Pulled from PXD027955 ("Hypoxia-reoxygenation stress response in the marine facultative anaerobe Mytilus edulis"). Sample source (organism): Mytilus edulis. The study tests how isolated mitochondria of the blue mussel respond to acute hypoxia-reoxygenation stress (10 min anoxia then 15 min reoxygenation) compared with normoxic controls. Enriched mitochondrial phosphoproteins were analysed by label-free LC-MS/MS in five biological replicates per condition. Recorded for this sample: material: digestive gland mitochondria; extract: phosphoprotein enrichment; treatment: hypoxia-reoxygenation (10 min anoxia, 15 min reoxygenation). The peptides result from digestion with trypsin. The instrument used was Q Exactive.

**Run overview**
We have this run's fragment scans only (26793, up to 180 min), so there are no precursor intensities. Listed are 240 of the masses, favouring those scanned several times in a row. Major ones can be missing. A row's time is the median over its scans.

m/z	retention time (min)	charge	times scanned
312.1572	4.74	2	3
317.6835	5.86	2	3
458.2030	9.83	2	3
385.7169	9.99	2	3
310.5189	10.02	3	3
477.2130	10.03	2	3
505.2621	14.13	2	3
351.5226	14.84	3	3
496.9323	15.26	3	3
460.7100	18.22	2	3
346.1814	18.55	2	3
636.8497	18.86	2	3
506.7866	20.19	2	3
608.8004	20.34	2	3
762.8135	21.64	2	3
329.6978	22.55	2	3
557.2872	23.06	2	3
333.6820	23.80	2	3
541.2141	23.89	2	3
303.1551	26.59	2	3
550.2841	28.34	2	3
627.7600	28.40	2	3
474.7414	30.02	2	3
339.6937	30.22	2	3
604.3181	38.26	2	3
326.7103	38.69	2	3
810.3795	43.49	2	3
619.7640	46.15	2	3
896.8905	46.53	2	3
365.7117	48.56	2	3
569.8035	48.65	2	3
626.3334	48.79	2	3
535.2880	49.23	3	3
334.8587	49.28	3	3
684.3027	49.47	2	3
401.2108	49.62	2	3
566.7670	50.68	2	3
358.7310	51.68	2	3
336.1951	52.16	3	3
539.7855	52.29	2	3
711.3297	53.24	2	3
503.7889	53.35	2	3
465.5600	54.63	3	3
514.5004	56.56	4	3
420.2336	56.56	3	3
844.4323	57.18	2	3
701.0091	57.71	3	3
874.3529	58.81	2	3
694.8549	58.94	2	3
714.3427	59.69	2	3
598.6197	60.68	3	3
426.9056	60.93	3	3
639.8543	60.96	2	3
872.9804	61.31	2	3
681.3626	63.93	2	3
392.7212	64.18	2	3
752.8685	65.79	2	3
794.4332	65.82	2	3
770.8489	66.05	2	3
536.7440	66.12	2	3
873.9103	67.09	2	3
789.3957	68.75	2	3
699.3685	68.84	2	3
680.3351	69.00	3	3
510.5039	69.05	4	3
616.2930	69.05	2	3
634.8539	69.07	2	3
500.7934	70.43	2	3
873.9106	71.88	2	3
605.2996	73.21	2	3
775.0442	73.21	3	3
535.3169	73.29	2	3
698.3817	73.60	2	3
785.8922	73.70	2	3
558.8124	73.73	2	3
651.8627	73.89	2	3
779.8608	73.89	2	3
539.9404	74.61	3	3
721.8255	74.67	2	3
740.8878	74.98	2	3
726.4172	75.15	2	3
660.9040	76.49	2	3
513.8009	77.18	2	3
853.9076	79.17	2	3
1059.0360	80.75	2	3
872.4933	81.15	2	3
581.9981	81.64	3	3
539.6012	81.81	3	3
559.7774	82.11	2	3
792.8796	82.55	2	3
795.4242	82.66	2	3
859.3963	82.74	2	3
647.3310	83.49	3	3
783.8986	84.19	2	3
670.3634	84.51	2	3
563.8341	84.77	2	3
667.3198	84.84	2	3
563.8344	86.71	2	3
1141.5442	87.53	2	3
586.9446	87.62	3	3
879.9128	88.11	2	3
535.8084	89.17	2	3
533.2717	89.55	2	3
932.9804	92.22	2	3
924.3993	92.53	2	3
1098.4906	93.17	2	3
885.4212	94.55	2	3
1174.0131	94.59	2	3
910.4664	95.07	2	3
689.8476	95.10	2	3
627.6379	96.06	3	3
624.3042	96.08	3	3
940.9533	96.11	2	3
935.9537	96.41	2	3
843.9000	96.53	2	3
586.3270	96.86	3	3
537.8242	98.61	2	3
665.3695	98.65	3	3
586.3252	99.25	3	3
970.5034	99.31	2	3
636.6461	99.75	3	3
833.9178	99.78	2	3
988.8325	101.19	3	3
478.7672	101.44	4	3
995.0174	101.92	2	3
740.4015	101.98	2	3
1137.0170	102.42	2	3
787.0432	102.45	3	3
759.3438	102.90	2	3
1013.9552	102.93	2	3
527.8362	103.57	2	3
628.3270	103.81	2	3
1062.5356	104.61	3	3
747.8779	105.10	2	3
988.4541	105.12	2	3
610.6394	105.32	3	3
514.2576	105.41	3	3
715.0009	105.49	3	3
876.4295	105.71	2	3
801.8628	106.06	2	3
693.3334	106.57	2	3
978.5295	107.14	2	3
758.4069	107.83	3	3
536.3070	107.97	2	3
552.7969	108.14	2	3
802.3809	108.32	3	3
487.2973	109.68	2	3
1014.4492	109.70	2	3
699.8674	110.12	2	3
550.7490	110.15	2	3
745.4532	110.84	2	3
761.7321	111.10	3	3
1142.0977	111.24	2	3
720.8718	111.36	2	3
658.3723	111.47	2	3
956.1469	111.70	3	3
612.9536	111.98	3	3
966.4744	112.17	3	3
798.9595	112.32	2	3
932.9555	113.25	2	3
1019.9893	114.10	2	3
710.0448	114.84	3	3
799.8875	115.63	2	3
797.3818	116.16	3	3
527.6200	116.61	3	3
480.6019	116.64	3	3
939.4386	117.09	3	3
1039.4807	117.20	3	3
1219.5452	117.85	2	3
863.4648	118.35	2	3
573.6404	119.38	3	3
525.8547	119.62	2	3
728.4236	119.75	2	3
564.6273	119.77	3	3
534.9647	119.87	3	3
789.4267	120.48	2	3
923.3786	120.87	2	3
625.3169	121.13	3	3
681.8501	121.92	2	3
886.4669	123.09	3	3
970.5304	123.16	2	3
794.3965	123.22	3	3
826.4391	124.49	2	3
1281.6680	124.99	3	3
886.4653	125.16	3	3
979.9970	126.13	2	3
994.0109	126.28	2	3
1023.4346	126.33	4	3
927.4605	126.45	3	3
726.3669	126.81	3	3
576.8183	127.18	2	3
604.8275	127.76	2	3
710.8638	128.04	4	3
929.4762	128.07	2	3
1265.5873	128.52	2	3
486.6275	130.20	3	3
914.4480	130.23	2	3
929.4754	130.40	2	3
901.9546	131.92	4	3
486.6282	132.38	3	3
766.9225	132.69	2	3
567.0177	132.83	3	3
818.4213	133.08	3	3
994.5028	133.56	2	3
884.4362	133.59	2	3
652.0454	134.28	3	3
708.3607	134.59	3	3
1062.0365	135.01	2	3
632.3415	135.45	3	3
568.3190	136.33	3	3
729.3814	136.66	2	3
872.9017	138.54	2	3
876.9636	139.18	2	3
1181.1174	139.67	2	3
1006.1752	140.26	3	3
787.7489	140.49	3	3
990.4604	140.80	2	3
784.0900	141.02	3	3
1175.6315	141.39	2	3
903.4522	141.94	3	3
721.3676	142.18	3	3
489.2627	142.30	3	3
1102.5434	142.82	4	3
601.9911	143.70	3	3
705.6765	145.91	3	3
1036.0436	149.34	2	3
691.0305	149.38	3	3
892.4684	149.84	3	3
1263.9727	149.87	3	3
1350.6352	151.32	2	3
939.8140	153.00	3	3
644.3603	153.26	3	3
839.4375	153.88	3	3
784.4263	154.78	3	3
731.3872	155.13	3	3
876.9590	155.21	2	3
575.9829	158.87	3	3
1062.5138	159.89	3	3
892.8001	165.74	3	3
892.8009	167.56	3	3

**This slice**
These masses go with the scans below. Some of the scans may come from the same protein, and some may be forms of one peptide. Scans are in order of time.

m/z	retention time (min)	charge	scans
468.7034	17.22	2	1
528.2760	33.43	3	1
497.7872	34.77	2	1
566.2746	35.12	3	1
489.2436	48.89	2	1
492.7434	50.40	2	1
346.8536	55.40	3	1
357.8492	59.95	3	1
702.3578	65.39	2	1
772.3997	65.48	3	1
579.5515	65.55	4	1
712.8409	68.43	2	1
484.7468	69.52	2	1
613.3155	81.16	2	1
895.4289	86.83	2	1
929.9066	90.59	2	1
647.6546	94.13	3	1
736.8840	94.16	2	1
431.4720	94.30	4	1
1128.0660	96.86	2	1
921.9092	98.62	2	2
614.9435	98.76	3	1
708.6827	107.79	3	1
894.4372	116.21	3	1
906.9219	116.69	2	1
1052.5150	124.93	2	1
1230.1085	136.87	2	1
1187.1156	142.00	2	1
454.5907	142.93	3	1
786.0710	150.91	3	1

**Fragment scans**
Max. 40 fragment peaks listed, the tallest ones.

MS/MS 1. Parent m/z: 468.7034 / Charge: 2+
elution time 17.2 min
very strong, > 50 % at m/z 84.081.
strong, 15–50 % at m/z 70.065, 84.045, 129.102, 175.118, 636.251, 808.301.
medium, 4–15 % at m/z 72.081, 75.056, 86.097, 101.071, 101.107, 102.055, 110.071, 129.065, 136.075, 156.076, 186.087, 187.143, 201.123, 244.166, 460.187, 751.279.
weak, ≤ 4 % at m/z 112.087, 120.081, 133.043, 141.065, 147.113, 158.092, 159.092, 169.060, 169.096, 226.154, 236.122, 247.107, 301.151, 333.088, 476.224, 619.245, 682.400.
Identified fragments:
175.118,y1 +R
476.224,y3 +WD
636.251,y4 +C[+57.0215]
751.279,y5 +D
808.301,y6 +G
301.151,b3 +KGD
158.092,y1-NH3
169.096,b2-NH3
101.107,a1
460.187,precursor-NH3++
333.088,internal GDC[+57.0215]
84.081,imm(K-NH3)
112.087,imm(R-NH3)
133.043,imm(C(cam))
159.092,imm(W)
Leading candidate: KGDC[+57.0215]WDR (confidence 99%)
Source protein: Complex I-49kD (MEDL_26464, A0A8S3RW55)

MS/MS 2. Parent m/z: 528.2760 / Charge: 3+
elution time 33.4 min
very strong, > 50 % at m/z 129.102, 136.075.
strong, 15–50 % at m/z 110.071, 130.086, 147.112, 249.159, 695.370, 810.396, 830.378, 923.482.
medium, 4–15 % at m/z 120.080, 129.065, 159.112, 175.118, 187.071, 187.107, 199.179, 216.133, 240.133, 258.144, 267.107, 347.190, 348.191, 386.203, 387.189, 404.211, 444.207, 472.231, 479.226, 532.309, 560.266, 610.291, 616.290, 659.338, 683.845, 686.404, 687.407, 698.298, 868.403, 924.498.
Identified fragments:
147.112,y1 +K
404.211,y3 +QE
532.309,y4 +K
695.370,y5 +Y
348.191,y5++
810.396,y6 +D
923.482,y7 +I
683.845,y12++
216.133,b2 +SK
560.266,b6
659.338,b7 +V
129.102,y1-H2O
130.086,y1-NH3
258.144,y2-H2O
386.203,y3-H2O
387.189,y3-NH3
129.065,internal GA
136.075,imm(Y)
Leading candidate: SKGATDVIDYKQEK via the M+1 peak (confidence 99%)
Source protein: Quinone oxidoreductase-like protein 2,Quinone oxidoreductase-like protein 2 homolog (MEDL_8700, A0A8S3QGF2)

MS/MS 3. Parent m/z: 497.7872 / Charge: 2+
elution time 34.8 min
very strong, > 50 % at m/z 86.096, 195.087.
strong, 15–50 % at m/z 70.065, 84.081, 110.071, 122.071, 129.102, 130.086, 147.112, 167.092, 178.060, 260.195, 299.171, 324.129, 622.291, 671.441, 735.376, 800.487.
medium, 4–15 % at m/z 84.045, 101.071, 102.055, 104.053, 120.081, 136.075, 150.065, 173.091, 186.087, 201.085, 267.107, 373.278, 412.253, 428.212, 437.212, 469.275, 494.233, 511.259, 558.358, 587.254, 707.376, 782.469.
Identified fragments:
147.112,y1 +K
260.195,y2 +I
373.278,y3 +I
558.358,y5 +GQ
671.441,y6 +I
800.487,y7 +E
469.275,y8++ +H
195.087,b2 +GH
324.129,b3 +E
437.212,b4 +I
494.233,b5 +G
622.291,b6 +Q
735.376,b7 +I
129.102,y1-H2O
130.086,y1-NH3
782.469,y7-H2O
167.092,a2
707.376,a7
186.087,internal GQ
267.107,internal HE
299.171,internal IGQ
412.253,internal IGQI
428.212,internal EIGQ
84.045,imm(E-H2O)
84.081,imm(K-NH3)
86.096,imm(L/I)
101.071,imm(Q)
102.055,imm(E)
110.071,imm(H)
Leading candidate: GHEIGQIIK (confidence 99%)
Source protein: Phospholipid scramblase (MEDL_27430, A0A8S3S5J4)

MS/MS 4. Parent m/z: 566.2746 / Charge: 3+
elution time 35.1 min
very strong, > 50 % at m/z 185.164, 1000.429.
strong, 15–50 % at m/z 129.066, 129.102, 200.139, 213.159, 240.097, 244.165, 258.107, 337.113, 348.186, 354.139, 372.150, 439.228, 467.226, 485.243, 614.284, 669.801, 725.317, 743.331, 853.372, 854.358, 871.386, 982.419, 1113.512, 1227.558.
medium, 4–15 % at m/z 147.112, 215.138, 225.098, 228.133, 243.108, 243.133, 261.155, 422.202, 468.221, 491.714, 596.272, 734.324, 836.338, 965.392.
Identified fragments:
147.112,y1 +K
261.155,y2 +N
348.186,y3 +S
485.243,y4 +H
614.284,y5 +E
743.331,y6 +E
871.386,y7 +Q
1000.429,y8 +E
1113.512,y9 +I
1227.558,y10 +N
213.159,b2 +VI
129.102,y1-H2O
468.221,y4-NH3
596.272,y5-H2O
725.317,y6-H2O
853.372,y7-H2O
854.358,y7-NH3
982.419,y8-H2O
491.714,y8-H2O++
669.801,y11-NH3++
734.324,y12-NH3++
185.164,a2
200.139,internal NI-CO
215.138,internal IE-CO
225.098,internal HS
228.133,internal NI
240.097,internal EQ-H2O
243.108,internal QN
243.133,internal IE
258.107,internal EQ
354.139,internal EHS
372.150,internal EQN
Leading candidate: VIEQNIEQEEHSNK (confidence 99%)
Source protein: STX1A (MEDL_1266, A0A8S3PPB4)

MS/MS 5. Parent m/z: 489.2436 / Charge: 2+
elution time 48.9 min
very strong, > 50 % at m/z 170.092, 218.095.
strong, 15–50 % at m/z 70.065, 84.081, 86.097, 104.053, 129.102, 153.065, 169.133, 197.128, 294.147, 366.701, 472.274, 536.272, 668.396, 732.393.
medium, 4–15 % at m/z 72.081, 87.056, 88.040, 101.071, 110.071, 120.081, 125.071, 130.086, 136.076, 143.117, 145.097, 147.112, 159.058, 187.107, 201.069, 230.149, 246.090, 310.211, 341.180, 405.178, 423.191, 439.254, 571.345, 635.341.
Identified fragments:
147.112,y1 +K
294.147,y2 +M[+15.9949]
423.191,y3 +E
536.272,y4 +L
635.341,y5 +V
732.393,y6 +P
366.701,y6++
246.090,b2 +NM
129.102,y1-H2O
130.086,y1-NH3
230.149,y2-CH4SO
405.178,y3-H2O
472.274,y4-CH4SO
571.345,y5-CH4SO
668.396,y6-CH4SO
87.056,a1
218.095,a2
169.133,internal PV-CO
197.128,internal PV
310.211,internal PVL
439.254,internal PVLE
70.065,imm(P)
72.081,imm(V)
84.081,imm(K-NH3)
86.097,imm(L/I)
104.053,imm(M)
Leading candidate: NMPVLEM[+15.9949]K (confidence 99%)
Source protein: Cytochrome c oxidase subunit 1 (COI, P41774)

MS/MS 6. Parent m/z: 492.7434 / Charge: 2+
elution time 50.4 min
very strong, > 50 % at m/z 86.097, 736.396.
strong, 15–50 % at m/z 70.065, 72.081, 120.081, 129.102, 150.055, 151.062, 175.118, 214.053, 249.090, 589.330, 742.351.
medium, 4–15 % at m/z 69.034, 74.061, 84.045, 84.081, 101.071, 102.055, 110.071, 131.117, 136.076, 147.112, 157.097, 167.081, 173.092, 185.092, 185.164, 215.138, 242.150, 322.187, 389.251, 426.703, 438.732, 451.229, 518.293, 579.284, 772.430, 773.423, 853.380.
Identified fragments:
175.118,y1 +R
389.251,y3 +IT
518.293,y4 +E
589.330,y5 +A
736.396,y6 +F
249.090,b2 +TM[+15.9949]
185.092,b2-CH4SO
74.061,a1
215.138,internal IT
84.045,imm(E-H2O)
86.097,imm(L/I)
102.055,imm(E)
120.081,imm(F)
Leading candidate: TM[+15.9949]FAEITR (confidence 99%)
Source protein: Complex I-49kD (MEDL_26464, A0A8S3RW55)

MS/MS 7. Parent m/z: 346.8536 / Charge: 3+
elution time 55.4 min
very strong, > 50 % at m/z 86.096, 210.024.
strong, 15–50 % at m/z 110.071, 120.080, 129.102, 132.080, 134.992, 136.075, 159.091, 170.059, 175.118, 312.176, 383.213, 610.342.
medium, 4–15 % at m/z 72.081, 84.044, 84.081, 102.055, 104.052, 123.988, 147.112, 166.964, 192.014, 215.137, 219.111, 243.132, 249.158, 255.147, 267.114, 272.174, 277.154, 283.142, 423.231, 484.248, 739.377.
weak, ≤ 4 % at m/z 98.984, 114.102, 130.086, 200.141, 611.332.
Identified fragments:
175.118,y1 +R
312.176,y2 +H
383.213,y3 +A
610.342,y5 +NL
739.377,y6 +E
272.174,a2
84.044,imm(E-H2O)
86.096,imm(L/I)
102.055,imm(E)
110.071,imm(H)
159.091,imm(W)
Leading candidate: WIENLAHR (confidence 99%)
Source protein: Uncharacterized protein (MEDL_42896, A0A8S3TM75)

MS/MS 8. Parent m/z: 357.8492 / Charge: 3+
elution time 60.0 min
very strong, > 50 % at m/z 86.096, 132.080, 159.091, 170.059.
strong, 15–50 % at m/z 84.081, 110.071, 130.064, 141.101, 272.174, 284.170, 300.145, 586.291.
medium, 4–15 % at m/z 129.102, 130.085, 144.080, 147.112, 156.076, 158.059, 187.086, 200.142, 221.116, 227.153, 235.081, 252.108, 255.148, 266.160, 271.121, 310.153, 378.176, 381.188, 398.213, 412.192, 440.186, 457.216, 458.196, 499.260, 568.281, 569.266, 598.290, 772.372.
Identified fragments:
147.112,y1 +K
284.170,y2 +H
398.213,y3 +N
499.260,y4 +T
586.291,y5 +S
772.372,y6 +W
129.102,y1-H2O
130.085,y1-NH3
266.160,y2-H2O
381.188,y3-NH3
568.281,y5-H2O
569.266,y5-NH3
378.176,y6-NH3++
272.174,a2
252.108,internal NH
440.186,internal STNH
84.081,imm(K-NH3)
86.096,imm(L/I)
110.071,imm(H)
159.091,imm(W)
Leading candidate: WLWSTNHK (confidence 99%)
Source protein: Cytochrome c oxidase subunit 1 (COI, P41774)

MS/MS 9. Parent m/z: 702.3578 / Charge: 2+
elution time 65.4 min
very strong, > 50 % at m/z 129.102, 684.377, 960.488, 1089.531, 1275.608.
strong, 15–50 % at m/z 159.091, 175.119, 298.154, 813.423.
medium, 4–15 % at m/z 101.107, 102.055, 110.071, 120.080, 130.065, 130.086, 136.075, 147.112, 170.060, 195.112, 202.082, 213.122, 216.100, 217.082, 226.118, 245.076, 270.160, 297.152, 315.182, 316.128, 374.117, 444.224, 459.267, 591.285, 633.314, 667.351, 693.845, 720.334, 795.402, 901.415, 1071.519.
Identified fragments:
175.119,y1 +R
459.267,y4 +GNI
684.377,y6 +PQ
813.423,y7 +E
960.488,y8 +F
1089.531,y9 +E
1275.608,y10 +W
315.182,b2 +KW
444.224,b3 +E
720.334,b5 +FE
667.351,y6-NH3
795.402,y7-H2O
1071.519,y9-H2O
298.154,b2-NH3
101.107,a1
693.845,precursor-NH3++
226.118,internal PQ
316.128,internal WE
102.055,imm(E)
120.080,imm(F)
159.091,imm(W)
Leading candidate: KWEFEPQGNIR (confidence 99%)
Source protein: H(+)-transporting two-sector ATPase (MEDL_28798, A0A8S3S9G9)

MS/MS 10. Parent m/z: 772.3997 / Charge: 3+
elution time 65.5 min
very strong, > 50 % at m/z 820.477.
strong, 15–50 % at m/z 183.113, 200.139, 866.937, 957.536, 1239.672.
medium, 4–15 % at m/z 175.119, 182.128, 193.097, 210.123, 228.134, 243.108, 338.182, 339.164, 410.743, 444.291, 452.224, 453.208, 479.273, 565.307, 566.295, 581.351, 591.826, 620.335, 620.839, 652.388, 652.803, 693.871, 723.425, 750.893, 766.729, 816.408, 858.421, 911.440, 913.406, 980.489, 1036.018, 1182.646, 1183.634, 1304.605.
Identified fragments:
175.119,y1 +R
444.291,y4 +GVL
581.351,y5 +H
652.388,y6 +A
723.425,y7 +A
820.477,y8 +P
410.743,y8++
957.536,y9 +H
479.273,y9++
1182.646,y11 +PQ
591.826,y11++
1239.672,y12 +G
620.335,y12++
693.871,y13++ +F
750.893,y14++ +N
816.408,y15++ +M
866.937,y16++ +T
228.134,b2 +QV
858.421,y16-NH3++
1036.018,y19-NH3++
210.123,b2-H2O
338.182,b3-H2O
339.164,b3-NH3
452.224,b4-H2O
453.208,b4-NH3
565.307,b5-H2O
566.295,b5-NH3
911.440,b8-H2O
200.139,a2
243.108,internal QN
620.839,y12++ isotope
Leading candidate: QVQNITMNFGPQHPAAHGVLR (confidence 99%)
Source protein: Complex I-49kD (MEDL_26464, A0A8S3RW55)

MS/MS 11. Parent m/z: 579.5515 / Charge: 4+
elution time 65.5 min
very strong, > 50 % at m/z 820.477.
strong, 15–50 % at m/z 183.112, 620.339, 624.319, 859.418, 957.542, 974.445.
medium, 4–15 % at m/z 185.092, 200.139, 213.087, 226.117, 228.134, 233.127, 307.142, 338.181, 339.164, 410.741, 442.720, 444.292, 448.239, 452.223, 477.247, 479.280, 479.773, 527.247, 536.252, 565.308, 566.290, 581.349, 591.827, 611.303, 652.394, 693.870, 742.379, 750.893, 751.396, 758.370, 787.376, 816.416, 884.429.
Same neutral mass as scan 10, in a different charge state and at about the same time. The peaks in common include that scan's y8, y8++, y9, y11++, y12++, y13++, y14++ and y15++.
Identified fragments:
444.292,y4
581.349,y5 +H
652.394,y6 +A
820.477,y8 +PA
410.741,y8++
957.542,y9 +H
591.827,y11++ +PQ
620.339,y12++ +G
693.870,y13++ +F
750.893,y14++ +N
816.416,y15++ +M
228.134,b2 +QV
742.379,y14-NH3++
338.181,b3-H2O
339.164,b3-NH3
452.223,b4-H2O
565.308,b5-H2O
566.290,b5-NH3
859.418,b16-NH3++
200.139,a2
226.117,internal PQ
751.396,y14++ isotope
Leading candidate: QVQNITMNFGPQHPAAHGVLR (confidence 99%)
Source protein: Complex I-49kD (MEDL_26464, A0A8S3RW55)

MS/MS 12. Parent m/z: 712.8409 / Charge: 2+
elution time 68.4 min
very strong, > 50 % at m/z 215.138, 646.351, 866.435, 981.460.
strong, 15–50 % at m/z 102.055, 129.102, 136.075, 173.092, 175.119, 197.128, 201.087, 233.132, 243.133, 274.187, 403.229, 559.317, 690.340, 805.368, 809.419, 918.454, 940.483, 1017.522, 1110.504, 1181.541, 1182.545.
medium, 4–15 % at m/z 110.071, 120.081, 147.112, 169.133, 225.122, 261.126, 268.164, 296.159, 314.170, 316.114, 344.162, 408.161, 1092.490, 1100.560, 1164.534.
Identified fragments:
175.119,y1 +R
403.229,y3 +VE
690.340,y6 +GET
805.368,y7 +D
918.454,y8 +L
1017.522,y9 +V
261.126,b2 +M[+15.9949]I
408.161,b3 +M[+15.9949]
1100.560,y10-CH4SO
197.128,b2-CH4SO
344.162,b3-CH4SO
233.132,a2
102.055,imm(E)
Leading candidate: M[+15.9949]IM[+15.9949]VLDGETVER (confidence 98%)
Source protein: Complex I-49kD (MEDL_26464, A0A8S3RW55)
Likely interfering peptide: ELAEDGYSGVEVR (2+, m/z 712.34): b2 243.133, y2 274.187, b3 314.170, y5 559.317, y6 646.351, y7 809.419, y8 866.435, y9 981.460, y10 1110.504, y11 1181.541

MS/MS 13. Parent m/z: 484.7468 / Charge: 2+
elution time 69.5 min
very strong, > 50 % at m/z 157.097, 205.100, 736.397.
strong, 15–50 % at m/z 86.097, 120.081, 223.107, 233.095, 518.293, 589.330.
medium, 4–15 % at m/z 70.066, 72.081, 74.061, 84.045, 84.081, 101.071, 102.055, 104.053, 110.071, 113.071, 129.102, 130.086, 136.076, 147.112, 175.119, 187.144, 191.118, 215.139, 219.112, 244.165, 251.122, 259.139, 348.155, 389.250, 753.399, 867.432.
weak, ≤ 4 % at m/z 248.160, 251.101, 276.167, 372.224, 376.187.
Against scan 6, this peptide measures about 15.99 Da lighter. The peaks in common include scan 6's y1, y3, y4, y5 and y6. Moved by the same mass: scan 6's b2 to 233.095.
Identified fragments:
175.119,y1 +R
276.167,y2 +T
389.250,y3 +I
518.293,y4 +E
589.330,y5 +A
736.397,y6 +F
867.432,y7 +M
233.095,b2 +TM
259.139,y2-NH3
372.224,y3-NH3
74.061,a1
205.100,a2
187.144,internal IT-CO
191.118,internal FA-CO
215.139,internal IT
219.112,internal FA
348.155,internal FAE
84.045,imm(E-H2O)
86.097,imm(L/I)
102.055,imm(E)
104.053,imm(M)
120.081,imm(F)
Leading candidate: TMFAEITR (confidence 99%)
Source protein: Complex I-49kD (MEDL_26464, A0A8S3RW55)

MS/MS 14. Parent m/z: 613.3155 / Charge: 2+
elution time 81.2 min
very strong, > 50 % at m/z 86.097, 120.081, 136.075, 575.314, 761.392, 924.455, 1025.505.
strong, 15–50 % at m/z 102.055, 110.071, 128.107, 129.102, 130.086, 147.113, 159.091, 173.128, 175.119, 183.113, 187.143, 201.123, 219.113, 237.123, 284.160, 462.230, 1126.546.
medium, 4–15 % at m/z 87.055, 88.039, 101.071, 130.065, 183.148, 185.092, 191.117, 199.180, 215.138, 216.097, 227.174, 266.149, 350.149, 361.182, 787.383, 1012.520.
Identified fragments:
175.119,y1 +R
361.182,y3 +GE
462.230,y4 +T
575.314,y5 +L
761.392,y6 +W
924.455,y7 +Y
1025.505,y8 +T
1126.546,y9 +T
201.123,b2 +VT
183.113,b2-H2O
284.160,b3-H2O
173.128,a2
187.143,internal LT-CO
215.138,internal LT
350.149,internal YW
86.097,imm(L/I)
102.055,imm(E)
136.075,imm(Y)
159.091,imm(W)
Leading candidate: VTTYWLTGER (confidence 99%)
Source protein: Guanylate cyclase (MEDL_48996, A0A8S3TZ56)

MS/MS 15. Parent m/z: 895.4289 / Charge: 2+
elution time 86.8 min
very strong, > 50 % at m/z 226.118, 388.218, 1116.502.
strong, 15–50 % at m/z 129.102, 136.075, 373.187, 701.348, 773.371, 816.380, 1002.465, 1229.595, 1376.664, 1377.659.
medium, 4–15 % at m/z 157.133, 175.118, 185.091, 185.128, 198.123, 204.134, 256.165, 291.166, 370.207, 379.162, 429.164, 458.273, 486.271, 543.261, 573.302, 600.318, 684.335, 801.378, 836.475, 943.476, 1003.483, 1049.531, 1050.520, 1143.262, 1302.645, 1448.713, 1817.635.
Identified fragments:
204.134,y2 +GK
291.166,y3 +S
388.218,y4 +P
573.302,y6 +GQ
701.348,y7 +Q
816.380,y8 +D
1002.465,y9 +W
1116.502,y10 +N
1229.595,y11 +I
1376.664,y12 +F
801.378,y14++ +PQ
129.102,y1-H2O
370.207,y4-H2O
684.335,y7-NH3
543.261,b5-H2O
185.091,internal PS
198.123,internal PQ-CO
226.118,internal PQ
373.187,internal PQF
486.271,internal PQFI
1377.659,y12 isotope
Leading candidate: STPQFINWDQGQPSGK (confidence 99%)
Source protein: MRC (MEDL_68372, A0A8S3VHE5)

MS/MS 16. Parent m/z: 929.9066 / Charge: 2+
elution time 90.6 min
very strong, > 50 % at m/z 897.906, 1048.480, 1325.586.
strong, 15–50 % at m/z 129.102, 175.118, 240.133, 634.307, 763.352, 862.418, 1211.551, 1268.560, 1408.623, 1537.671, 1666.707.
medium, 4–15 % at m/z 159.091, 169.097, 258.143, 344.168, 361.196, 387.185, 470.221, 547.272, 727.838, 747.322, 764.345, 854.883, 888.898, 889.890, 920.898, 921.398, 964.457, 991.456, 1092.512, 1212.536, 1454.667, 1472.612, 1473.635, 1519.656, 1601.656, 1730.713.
Identified fragments:
175.118,y1 +R
361.196,y2 +W
547.272,y3 +W
634.307,y4 +S
763.352,y5 +E
862.418,y6 +V
991.456,y7 +E
1048.480,y8 +G
1211.551,y9 +Y
1268.560,y10 +G
1325.586,y11 +G
1472.612,y12 +M[+15.9949]
1601.656,y13 +E
1730.713,y14 +E
258.143,b2 +KE
387.185,b3 +E
344.168,y2-NH3
1408.623,y12-CH4SO
1537.671,y13-CH4SO
1666.707,y14-CH4SO
240.133,b2-H2O
470.221,b4-CH4SO
747.322,b7-CH4SO
897.906,precursor-CH4SO++
920.898,precursor-H2O++
921.398,precursor-NH3++
159.091,imm(W)
Leading candidate: KEEM[+15.9949]GGYGEVESWWR (confidence 99%)
Source protein: Cytochrome c oxidase subunit 1 (COI, P41774)

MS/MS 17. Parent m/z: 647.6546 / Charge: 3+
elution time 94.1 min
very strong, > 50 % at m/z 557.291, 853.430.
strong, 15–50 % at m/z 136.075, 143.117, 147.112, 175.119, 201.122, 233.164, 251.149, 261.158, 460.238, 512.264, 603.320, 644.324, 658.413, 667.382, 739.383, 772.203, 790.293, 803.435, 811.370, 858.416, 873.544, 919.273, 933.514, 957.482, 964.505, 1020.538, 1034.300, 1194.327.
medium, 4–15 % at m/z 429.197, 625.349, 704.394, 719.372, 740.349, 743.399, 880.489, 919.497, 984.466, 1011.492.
Identified fragments:
147.112,y1 +K
460.238,y4 +PES
557.291,y5 +P
644.324,y6 +S
743.399,y7 +V
858.416,y8 +D
957.482,y9 +V
251.149,b2 +LH
512.264,b4 +FN
625.349,b5 +I
739.383,b6 +N
853.430,b7 +N
984.466,b8 +M
Leading candidate: LHFNINNMVDVSPPESK (confidence 99%)
Source protein: Uncharacterized protein (MEDL_16221, A0A8S3QWV2)

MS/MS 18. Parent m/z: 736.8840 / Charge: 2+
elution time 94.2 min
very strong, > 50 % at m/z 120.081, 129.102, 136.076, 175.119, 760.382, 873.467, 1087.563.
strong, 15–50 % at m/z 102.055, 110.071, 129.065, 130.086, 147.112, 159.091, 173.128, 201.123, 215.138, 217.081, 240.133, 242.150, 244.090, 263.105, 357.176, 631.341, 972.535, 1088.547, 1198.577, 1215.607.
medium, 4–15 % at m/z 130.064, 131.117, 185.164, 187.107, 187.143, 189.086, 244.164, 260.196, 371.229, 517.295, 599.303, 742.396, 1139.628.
Identified fragments:
147.112,y1 +K
260.196,y2 +I
517.295,y4 +EQ
631.341,y5 +N
760.382,y6 +E
873.467,y7 +L
972.535,y8 +V
1087.563,y9 +D
129.102,y1-H2O
130.086,y1-NH3
371.229,y3-NH3
599.303,y10-H2O++
240.133,b3-H2O
173.128,internal SL-CO
201.123,internal SL
242.150,internal LQ
244.090,internal QD
357.176,internal LQD
102.055,imm(E)
Leading candidate: GSLQDVLENEQIK (confidence 99%)
Source protein: Guanylate cyclase (MEDL_48996, A0A8S3TZ56)

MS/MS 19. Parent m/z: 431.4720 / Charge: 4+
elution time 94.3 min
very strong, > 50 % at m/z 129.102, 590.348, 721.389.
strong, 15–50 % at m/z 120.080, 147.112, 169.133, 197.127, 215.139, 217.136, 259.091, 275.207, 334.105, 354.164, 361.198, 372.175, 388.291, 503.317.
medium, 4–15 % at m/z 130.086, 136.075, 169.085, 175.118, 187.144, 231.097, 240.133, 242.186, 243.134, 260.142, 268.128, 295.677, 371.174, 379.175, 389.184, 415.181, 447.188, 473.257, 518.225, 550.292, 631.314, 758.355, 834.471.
Identified fragments:
147.112,y1 +K
275.207,y2 +K
388.291,y3 +I
503.317,y4 +D
590.348,y5 +S
295.677,y5++
721.389,y6 +M
361.198,y6++
834.471,y7 +L
260.142,b2 +MK
389.184,b3 +E
518.225,b4 +E
631.314,b5 +L
129.102,y1-H2O
130.086,y1-NH3
473.257,y8-H2O++
371.174,b3-H2O
215.139,internal EL-CO
231.097,internal EE-CO
242.186,internal IK
243.134,internal EL
259.091,internal EE
334.105,internal MSD
354.164,internal EEL-H2O
372.175,internal EEL
447.188,internal LMSD
Leading candidate: MKEELEELMSDIKK (confidence 99%)
Source protein: STX1A (MEDL_1266, A0A8S3PPB4)

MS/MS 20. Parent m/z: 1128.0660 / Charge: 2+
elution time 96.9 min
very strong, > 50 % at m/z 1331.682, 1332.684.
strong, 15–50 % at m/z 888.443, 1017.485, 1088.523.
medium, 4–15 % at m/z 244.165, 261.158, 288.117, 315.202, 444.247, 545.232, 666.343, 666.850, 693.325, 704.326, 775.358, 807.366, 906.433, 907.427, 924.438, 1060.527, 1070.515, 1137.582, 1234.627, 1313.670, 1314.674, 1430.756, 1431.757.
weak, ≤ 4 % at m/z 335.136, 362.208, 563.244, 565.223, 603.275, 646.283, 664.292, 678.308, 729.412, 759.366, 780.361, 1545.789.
Identified fragments:
244.165,y2 +PK
315.202,y3 +A
444.247,y4 +E
729.412,y7 +TAI
1137.582,y11
1234.627,y12 +P
1331.682,y13 +P
666.343,y13++
1430.756,y14 +V
261.158,b2 +LF
362.208,b3 +T
924.438,b8
1313.670,y13-H2O
693.325,b6-H2O
807.366,b7-H2O
906.433,b8-H2O
907.427,b8-NH3
288.117,internal TEG
335.136,internal GYN
603.275,internal PPGSTY
666.850,y13++ isotope
1314.674,y13-H2O isotope
1332.684,y13 isotope
1431.757,y14 isotope
Leading candidate: LFTEGYNVPPGSTYTAIEAPK (confidence 99%)
Source protein: Complex I-49kD (MEDL_26464, A0A8S3RW55)

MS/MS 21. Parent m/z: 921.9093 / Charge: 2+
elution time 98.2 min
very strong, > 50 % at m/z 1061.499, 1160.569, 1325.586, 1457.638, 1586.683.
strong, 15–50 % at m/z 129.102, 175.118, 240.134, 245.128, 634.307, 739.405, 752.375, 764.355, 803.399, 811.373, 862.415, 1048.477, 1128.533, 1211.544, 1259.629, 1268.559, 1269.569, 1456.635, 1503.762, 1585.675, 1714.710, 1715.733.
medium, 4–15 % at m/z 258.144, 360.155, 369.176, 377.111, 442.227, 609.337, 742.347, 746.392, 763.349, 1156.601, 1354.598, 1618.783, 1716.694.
Compared with scan 16, the neutral mass is about 15.99 Da lighter. Recurring here: that scan's y1, y4, y5, y6, y8, y9, y10 and y11. Shifted by that mass: scan 16's y12 to 1456.635, y13 to 1585.675, y14 to 1714.710.
Identified fragments:
175.118,y1 +R
634.307,y4 +SWW
763.349,y5 +E
862.415,y6 +V
1048.477,y8 +GE
1211.544,y9 +Y
1268.559,y10 +G
1325.586,y11 +G
1456.635,y12 +M
1585.675,y13 +E
1714.710,y14 +E
258.144,b2 +KE
240.134,b2-H2O
369.176,b3-H2O
1269.569,y10 isotope
1457.638,y12 isotope
1586.683,y13 isotope
Leading candidate: KEEMGGYGEVESWWR (confidence 99%)
Source protein: Cytochrome c oxidase subunit 1 (COI, P41774)

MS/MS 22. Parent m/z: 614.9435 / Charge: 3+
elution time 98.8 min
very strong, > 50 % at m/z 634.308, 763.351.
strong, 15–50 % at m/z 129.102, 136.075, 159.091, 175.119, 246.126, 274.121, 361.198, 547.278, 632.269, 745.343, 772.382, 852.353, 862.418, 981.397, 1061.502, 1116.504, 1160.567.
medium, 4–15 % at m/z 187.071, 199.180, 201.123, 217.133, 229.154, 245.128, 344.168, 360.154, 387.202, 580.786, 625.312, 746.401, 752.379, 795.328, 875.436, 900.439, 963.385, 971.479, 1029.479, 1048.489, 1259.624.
Same neutral mass as scan 21, at another charge. Recurring here: scan 21's y1, y4, y5, y6 and y8.
Identified fragments:
175.119,y1 +R
361.198,y2 +W
547.278,y3 +W
634.308,y4 +S
763.351,y5 +E
862.418,y6 +V
1048.489,y8 +GE
632.269,b6
795.328,b7 +Y
852.353,b8 +G
981.397,b9 +E
344.168,y2-NH3
745.343,y5-H2O
963.385,b9-H2O
187.071,internal GE
136.075,imm(Y)
159.091,imm(W)
Leading candidate: KEEMGGYGEVESWWR (confidence 99%)
Source protein: Cytochrome c oxidase subunit 1 (COI, P41774)

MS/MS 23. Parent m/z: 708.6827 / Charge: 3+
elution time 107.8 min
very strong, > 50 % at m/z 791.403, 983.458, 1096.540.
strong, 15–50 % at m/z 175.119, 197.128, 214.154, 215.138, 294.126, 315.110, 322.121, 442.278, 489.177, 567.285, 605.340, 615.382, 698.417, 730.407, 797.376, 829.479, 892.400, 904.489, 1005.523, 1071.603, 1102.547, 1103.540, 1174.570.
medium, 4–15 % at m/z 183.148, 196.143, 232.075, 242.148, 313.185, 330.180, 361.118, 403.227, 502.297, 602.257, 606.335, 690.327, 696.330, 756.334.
Identified fragments: none
Leading candidate: unidentified

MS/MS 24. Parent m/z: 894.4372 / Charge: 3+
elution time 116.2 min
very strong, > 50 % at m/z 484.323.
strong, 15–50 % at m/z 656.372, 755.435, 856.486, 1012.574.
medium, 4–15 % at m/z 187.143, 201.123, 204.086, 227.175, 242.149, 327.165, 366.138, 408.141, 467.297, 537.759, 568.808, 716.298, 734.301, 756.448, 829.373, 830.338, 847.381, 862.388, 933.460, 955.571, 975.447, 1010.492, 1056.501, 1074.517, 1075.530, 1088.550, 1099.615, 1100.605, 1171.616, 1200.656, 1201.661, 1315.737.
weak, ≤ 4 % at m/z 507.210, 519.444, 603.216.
Identified fragments:
484.323,y4
656.372,y6 +GD
755.435,y7 +V
856.486,y8 +T
955.571,y9 +V
1012.574,y10 +G
1099.615,y11 +S
1200.656,y12 +T
734.301,b7
847.381,b8 +I
975.447,b9 +Q
1074.517,b10 +V
467.297,y4-NH3
716.298,b7-H2O
829.373,b8-H2O
1056.501,b10-H2O
201.123,internal VT
242.149,internal IQ
408.141,internal YED
507.210,internal VYED
1075.530,b10 isotope
1201.661,y12 isotope
Leading candidate: LEGDM[+15.9949]ATIQVYEDTSGVTVGDPVLR (confidence 99%)
Source protein: H(+)-transporting two-sector ATPase (MEDL_28798, A0A8S3S9G9)

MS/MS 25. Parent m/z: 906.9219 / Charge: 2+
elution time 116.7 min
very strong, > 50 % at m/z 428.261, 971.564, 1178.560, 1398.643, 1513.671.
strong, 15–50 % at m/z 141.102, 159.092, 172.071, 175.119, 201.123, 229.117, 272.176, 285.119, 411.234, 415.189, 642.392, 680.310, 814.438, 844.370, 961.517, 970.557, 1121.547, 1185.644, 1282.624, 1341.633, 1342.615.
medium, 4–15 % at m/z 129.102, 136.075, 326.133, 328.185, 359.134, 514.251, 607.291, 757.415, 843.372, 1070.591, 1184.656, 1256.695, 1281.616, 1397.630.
Identified fragments:
175.119,y1 +R
428.261,y4 +PGV
642.392,y6 +TL
757.415,y7 +D
814.438,y8 +G
961.517,y9 +F
1121.547,y10 +C[+57.0215]
1178.560,y11 +G
1341.633,y12 +Y
1398.643,y13 +G
1513.671,y14 +D
411.234,y4-NH3
272.176,a2
359.134,internal WDG
136.075,imm(Y)
159.092,imm(W)
Leading candidate: IWDGYGC[+57.0215]FGDTLPGVR (confidence 99%)
Source protein: Uncharacterized protein (MEDL_59318, A0A8S3UM90)

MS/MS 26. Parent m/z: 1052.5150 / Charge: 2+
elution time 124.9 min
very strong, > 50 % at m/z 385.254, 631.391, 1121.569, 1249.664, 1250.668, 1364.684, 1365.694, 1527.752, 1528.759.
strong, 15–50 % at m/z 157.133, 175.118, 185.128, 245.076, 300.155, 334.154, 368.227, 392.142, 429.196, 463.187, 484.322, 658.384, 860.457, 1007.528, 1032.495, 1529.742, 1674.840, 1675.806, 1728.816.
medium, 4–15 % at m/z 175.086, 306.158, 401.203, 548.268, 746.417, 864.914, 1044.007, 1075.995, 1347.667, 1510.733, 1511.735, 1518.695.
Identified fragments:
175.118,y1 +R
385.254,y3 +PL
484.322,y4 +V
631.391,y5 +F
746.417,y6 +D
860.457,y7 +N
1007.528,y8 +F
1121.569,y9 +N
1249.664,y10 +K
1364.684,y11 +D
1527.752,y12 +Y
185.128,b2 +AL
300.155,b3 +D
429.196,b4 +E
368.227,y3-NH3
1347.667,y11-NH3
1510.733,y12-NH3
157.133,a2
401.203,a4
245.076,internal DE
392.142,internal DEF
1250.668,y10 isotope
1365.694,y11 isotope
1511.735,y12-NH3 isotope
1528.759,y12 isotope
Leading candidate: ALDEFYDKNFNDFVPLR via the M+1 peak (confidence 99%)
Source protein: H(+)-transporting two-sector ATPase (MEDL_28798, A0A8S3S9G9)

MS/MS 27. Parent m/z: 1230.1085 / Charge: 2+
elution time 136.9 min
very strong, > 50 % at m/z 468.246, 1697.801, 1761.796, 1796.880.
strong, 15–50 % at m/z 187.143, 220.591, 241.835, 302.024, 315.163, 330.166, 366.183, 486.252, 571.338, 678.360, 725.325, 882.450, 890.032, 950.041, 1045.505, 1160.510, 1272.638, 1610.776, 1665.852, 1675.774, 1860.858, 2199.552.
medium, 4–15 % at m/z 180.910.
Identified fragments:
678.360,y6
882.450,y8 +GF
1045.505,y9 +Y
1272.638,y11 +LN
1761.796,y16
1860.858,y17 +V
330.166,b3 +TID
486.252,b5 +VG
1610.776,y15-CH4SO
1697.801,y16-CH4SO
1796.880,y17-CH4SO
468.246,b5-H2O
187.143,a2
Leading candidate: TIDVGIVSSEDALNYGFSGVM[+15.9949]LR (confidence 90%)
Source protein: Complex I-49kD (MEDL_26464, A0A8S3RW55)

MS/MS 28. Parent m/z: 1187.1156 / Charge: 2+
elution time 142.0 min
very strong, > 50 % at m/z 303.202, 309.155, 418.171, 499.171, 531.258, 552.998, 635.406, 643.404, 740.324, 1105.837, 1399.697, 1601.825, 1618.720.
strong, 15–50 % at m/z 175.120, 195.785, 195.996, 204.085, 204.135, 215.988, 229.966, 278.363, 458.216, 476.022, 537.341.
Identified fragments:
204.135,y2 +GK
303.202,y3 +V
643.404,y6 +VQL
1601.825,y14
418.171,b3 +C[+57.0215]KE
531.258,b4 +I
Leading candidate: C[+57.0215]KEILQEEEELSEIVQLVGK (confidence 90%)
Source protein: H(+)-transporting two-sector ATPase (MEDL_28798, A0A8S3S9G9)

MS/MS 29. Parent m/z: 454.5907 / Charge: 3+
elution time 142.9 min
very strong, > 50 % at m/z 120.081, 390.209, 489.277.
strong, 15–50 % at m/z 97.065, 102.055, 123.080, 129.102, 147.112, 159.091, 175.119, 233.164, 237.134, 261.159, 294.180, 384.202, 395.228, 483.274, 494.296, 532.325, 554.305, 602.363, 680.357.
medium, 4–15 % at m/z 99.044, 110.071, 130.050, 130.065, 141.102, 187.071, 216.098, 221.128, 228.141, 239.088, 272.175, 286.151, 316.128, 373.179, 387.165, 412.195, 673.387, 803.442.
Identified fragments:
175.119,y1 +R
390.209,y3 +SQ
489.277,y4 +V
602.363,y5 +L
673.387,y6 +A
261.159,b2 +FL
286.151,y2-NH3
373.179,y3-NH3
233.164,a2
216.098,internal SQ
316.128,internal WE
387.165,internal WEA
102.055,imm(E)
120.081,imm(F)
159.091,imm(W)
Leading candidate: FLLWEALVSQR (confidence 99%)
Source protein: Cytochrome c oxidase subunit 1 (COI, P41774)

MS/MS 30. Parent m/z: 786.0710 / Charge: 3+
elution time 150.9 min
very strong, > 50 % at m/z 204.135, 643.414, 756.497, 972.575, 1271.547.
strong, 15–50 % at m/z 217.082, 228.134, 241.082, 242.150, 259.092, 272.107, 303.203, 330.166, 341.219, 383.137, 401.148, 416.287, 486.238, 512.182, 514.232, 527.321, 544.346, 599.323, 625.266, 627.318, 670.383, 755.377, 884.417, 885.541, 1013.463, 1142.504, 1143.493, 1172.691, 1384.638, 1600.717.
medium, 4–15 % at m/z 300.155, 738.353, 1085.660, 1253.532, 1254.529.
Relative to scan 28, this peptide measures about 17.03 Da lighter. The peaks in common include that scan's y2, y3 and y6. Moved by the same mass: that scan's b3 to 401.148, b4 to 514.232.
Identified fragments:
204.135,y2 +GK
303.203,y3 +V
416.287,y4 +L
544.346,y5 +Q
643.414,y6 +V
756.497,y7 +I
885.541,y8 +E
972.575,y9 +S
1085.660,y10 +L
272.107,b2 +C[+39.9949]K
401.148,b3 +E
514.232,b4 +I
627.318,b5 +L
755.377,b6 +Q
884.417,b7 +E
1013.463,b8 +E
1142.504,b9 +E
1271.547,b10 +E
1384.638,b11 +L
1600.717,b13 +SE
527.321,y5-NH3
383.137,b3-H2O
738.353,b6-NH3
1253.532,b10-H2O
1254.529,b10-NH3
486.238,a4
599.323,a5
217.082,internal SE
228.134,internal VQ
241.082,internal EE-H2O
242.150,internal LQ
259.092,internal EE
330.166,internal ELS
341.219,internal IVQ
Leading candidate: C[+39.9949]KEILQEEEELSEIVQLVGK (confidence 75%)
Source protein: H(+)-transporting two-sector ATPase (MEDL_28798, A0A8S3S9G9), if the peptide is right

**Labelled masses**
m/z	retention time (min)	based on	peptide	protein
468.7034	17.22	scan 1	KGDC[+57.0215]WDR	Complex I-49kD (A0A8S3RW55)
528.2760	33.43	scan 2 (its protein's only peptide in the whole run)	SKGATDVIDYKQEK via the M+1 peak	Quinone oxidoreductase-like protein 2,Quinone oxidoreductase-like protein 2 homolog (A0A8S3QGF2) (rests on one peptide)
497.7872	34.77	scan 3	GHEIGQIIK	Phospholipid scramblase (A0A8S3S5J4)
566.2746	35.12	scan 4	VIEQNIEQEEHSNK	STX1A (A0A8S3PPB4)
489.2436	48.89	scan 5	NMPVLEM[+15.9949]K	COI
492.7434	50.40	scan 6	TM[+15.9949]FAEITR	Complex I-49kD (A0A8S3RW55)
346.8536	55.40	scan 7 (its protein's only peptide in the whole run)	WIENLAHR	Uncharacterized protein (A0A8S3TM75) (rests on one peptide)
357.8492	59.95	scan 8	WLWSTNHK	COI
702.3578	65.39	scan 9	KWEFEPQGNIR	H(+)-transporting two-sector ATPase (A0A8S3S9G9)
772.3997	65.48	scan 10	QVQNITMNFGPQHPAAHGVLR	Complex I-49kD (A0A8S3RW55)
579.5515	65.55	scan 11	QVQNITMNFGPQHPAAHGVLR	Complex I-49kD (A0A8S3RW55)
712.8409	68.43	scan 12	M[+15.9949]IM[+15.9949]VLDGETVER	Complex I-49kD (A0A8S3RW55)
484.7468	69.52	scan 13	TMFAEITR	Complex I-49kD (A0A8S3RW55)
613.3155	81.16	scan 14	VTTYWLTGER	Guanylate cyclase (A0A8S3TZ56)
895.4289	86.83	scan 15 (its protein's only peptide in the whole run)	STPQFINWDQGQPSGK	MRC (A0A8S3VHE5) (rests on one peptide)
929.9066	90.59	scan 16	KEEM[+15.9949]GGYGEVESWWR	COI
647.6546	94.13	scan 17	LHFNINNMVDVSPPESK	Uncharacterized protein (A0A8S3QWV2)
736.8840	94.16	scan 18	GSLQDVLENEQIK	Guanylate cyclase (A0A8S3TZ56)
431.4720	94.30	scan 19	MKEELEELMSDIKK	STX1A (A0A8S3PPB4)
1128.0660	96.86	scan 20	LFTEGYNVPPGSTYTAIEAPK	Complex I-49kD (A0A8S3RW55)
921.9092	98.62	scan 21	KEEMGGYGEVESWWR	COI
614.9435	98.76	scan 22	KEEMGGYGEVESWWR	COI
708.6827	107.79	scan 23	unknown	-
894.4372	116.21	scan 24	LEGDM[+15.9949]ATIQVYEDTSGVTVGDPVLR	H(+)-transporting two-sector ATPase (A0A8S3S9G9)
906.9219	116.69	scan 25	IWDGYGC[+57.0215]FGDTLPGVR	Uncharacterized protein (A0A8S3UM90)
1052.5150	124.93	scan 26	ALDEFYDKNFNDFVPLR via the M+1 peak	H(+)-transporting two-sector ATPase (A0A8S3S9G9)
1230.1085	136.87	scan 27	TIDVGIVSSEDALNYGFSGVM[+15.9949]LR	Complex I-49kD (A0A8S3RW55)
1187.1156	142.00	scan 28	C[+57.0215]KEILQEEEELSEIVQLVGK	H(+)-transporting two-sector ATPase (A0A8S3S9G9)
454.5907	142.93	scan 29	FLLWEALVSQR	COI
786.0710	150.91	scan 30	C[+39.9949]KEILQEEEELSEIVQLVGK (uncertain)	H(+)-transporting two-sector ATPase (A0A8S3S9G9), if the peptide is right

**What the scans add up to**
- Scans 1, 6, 10, 11, 12, 13, 20 and 27: 6 peptides of Complex I-49kD (MEDL_26464, A0A8S3RW55). These scans cover residues 9-41, 105-112, 197-219, 248-254 and 309-329 of its 388 residues.
- Scans 4 and 19: 2 peptides of STX1A (MEDL_1266, A0A8S3PPB4). These scans cover residues 73-86 and 97-110 of its 291 residues.
- Scans 5, 8, 16, 21, 22 and 29: 4 peptides of Cytochrome c oxidase subunit 1 (COI, P41774). These scans cover residues 7-21, 23-30, 188-195 and 488-498 of its 551 residues.
- Scans 9, 24, 26 and 28: 4 peptides of H(+)-transporting two-sector ATPase (MEDL_28798, A0A8S3S9G9). These scans cover residues 63-87, 138-148, 398-414 and 417-436 of its 466 residues. Scan 30 may belong here too.
- Scans 14 and 18: 2 peptides of Guanylate cyclase (MEDL_48996, A0A8S3TZ56). These scans cover residues 613-625 and 1046-1055 of its 1066 residues.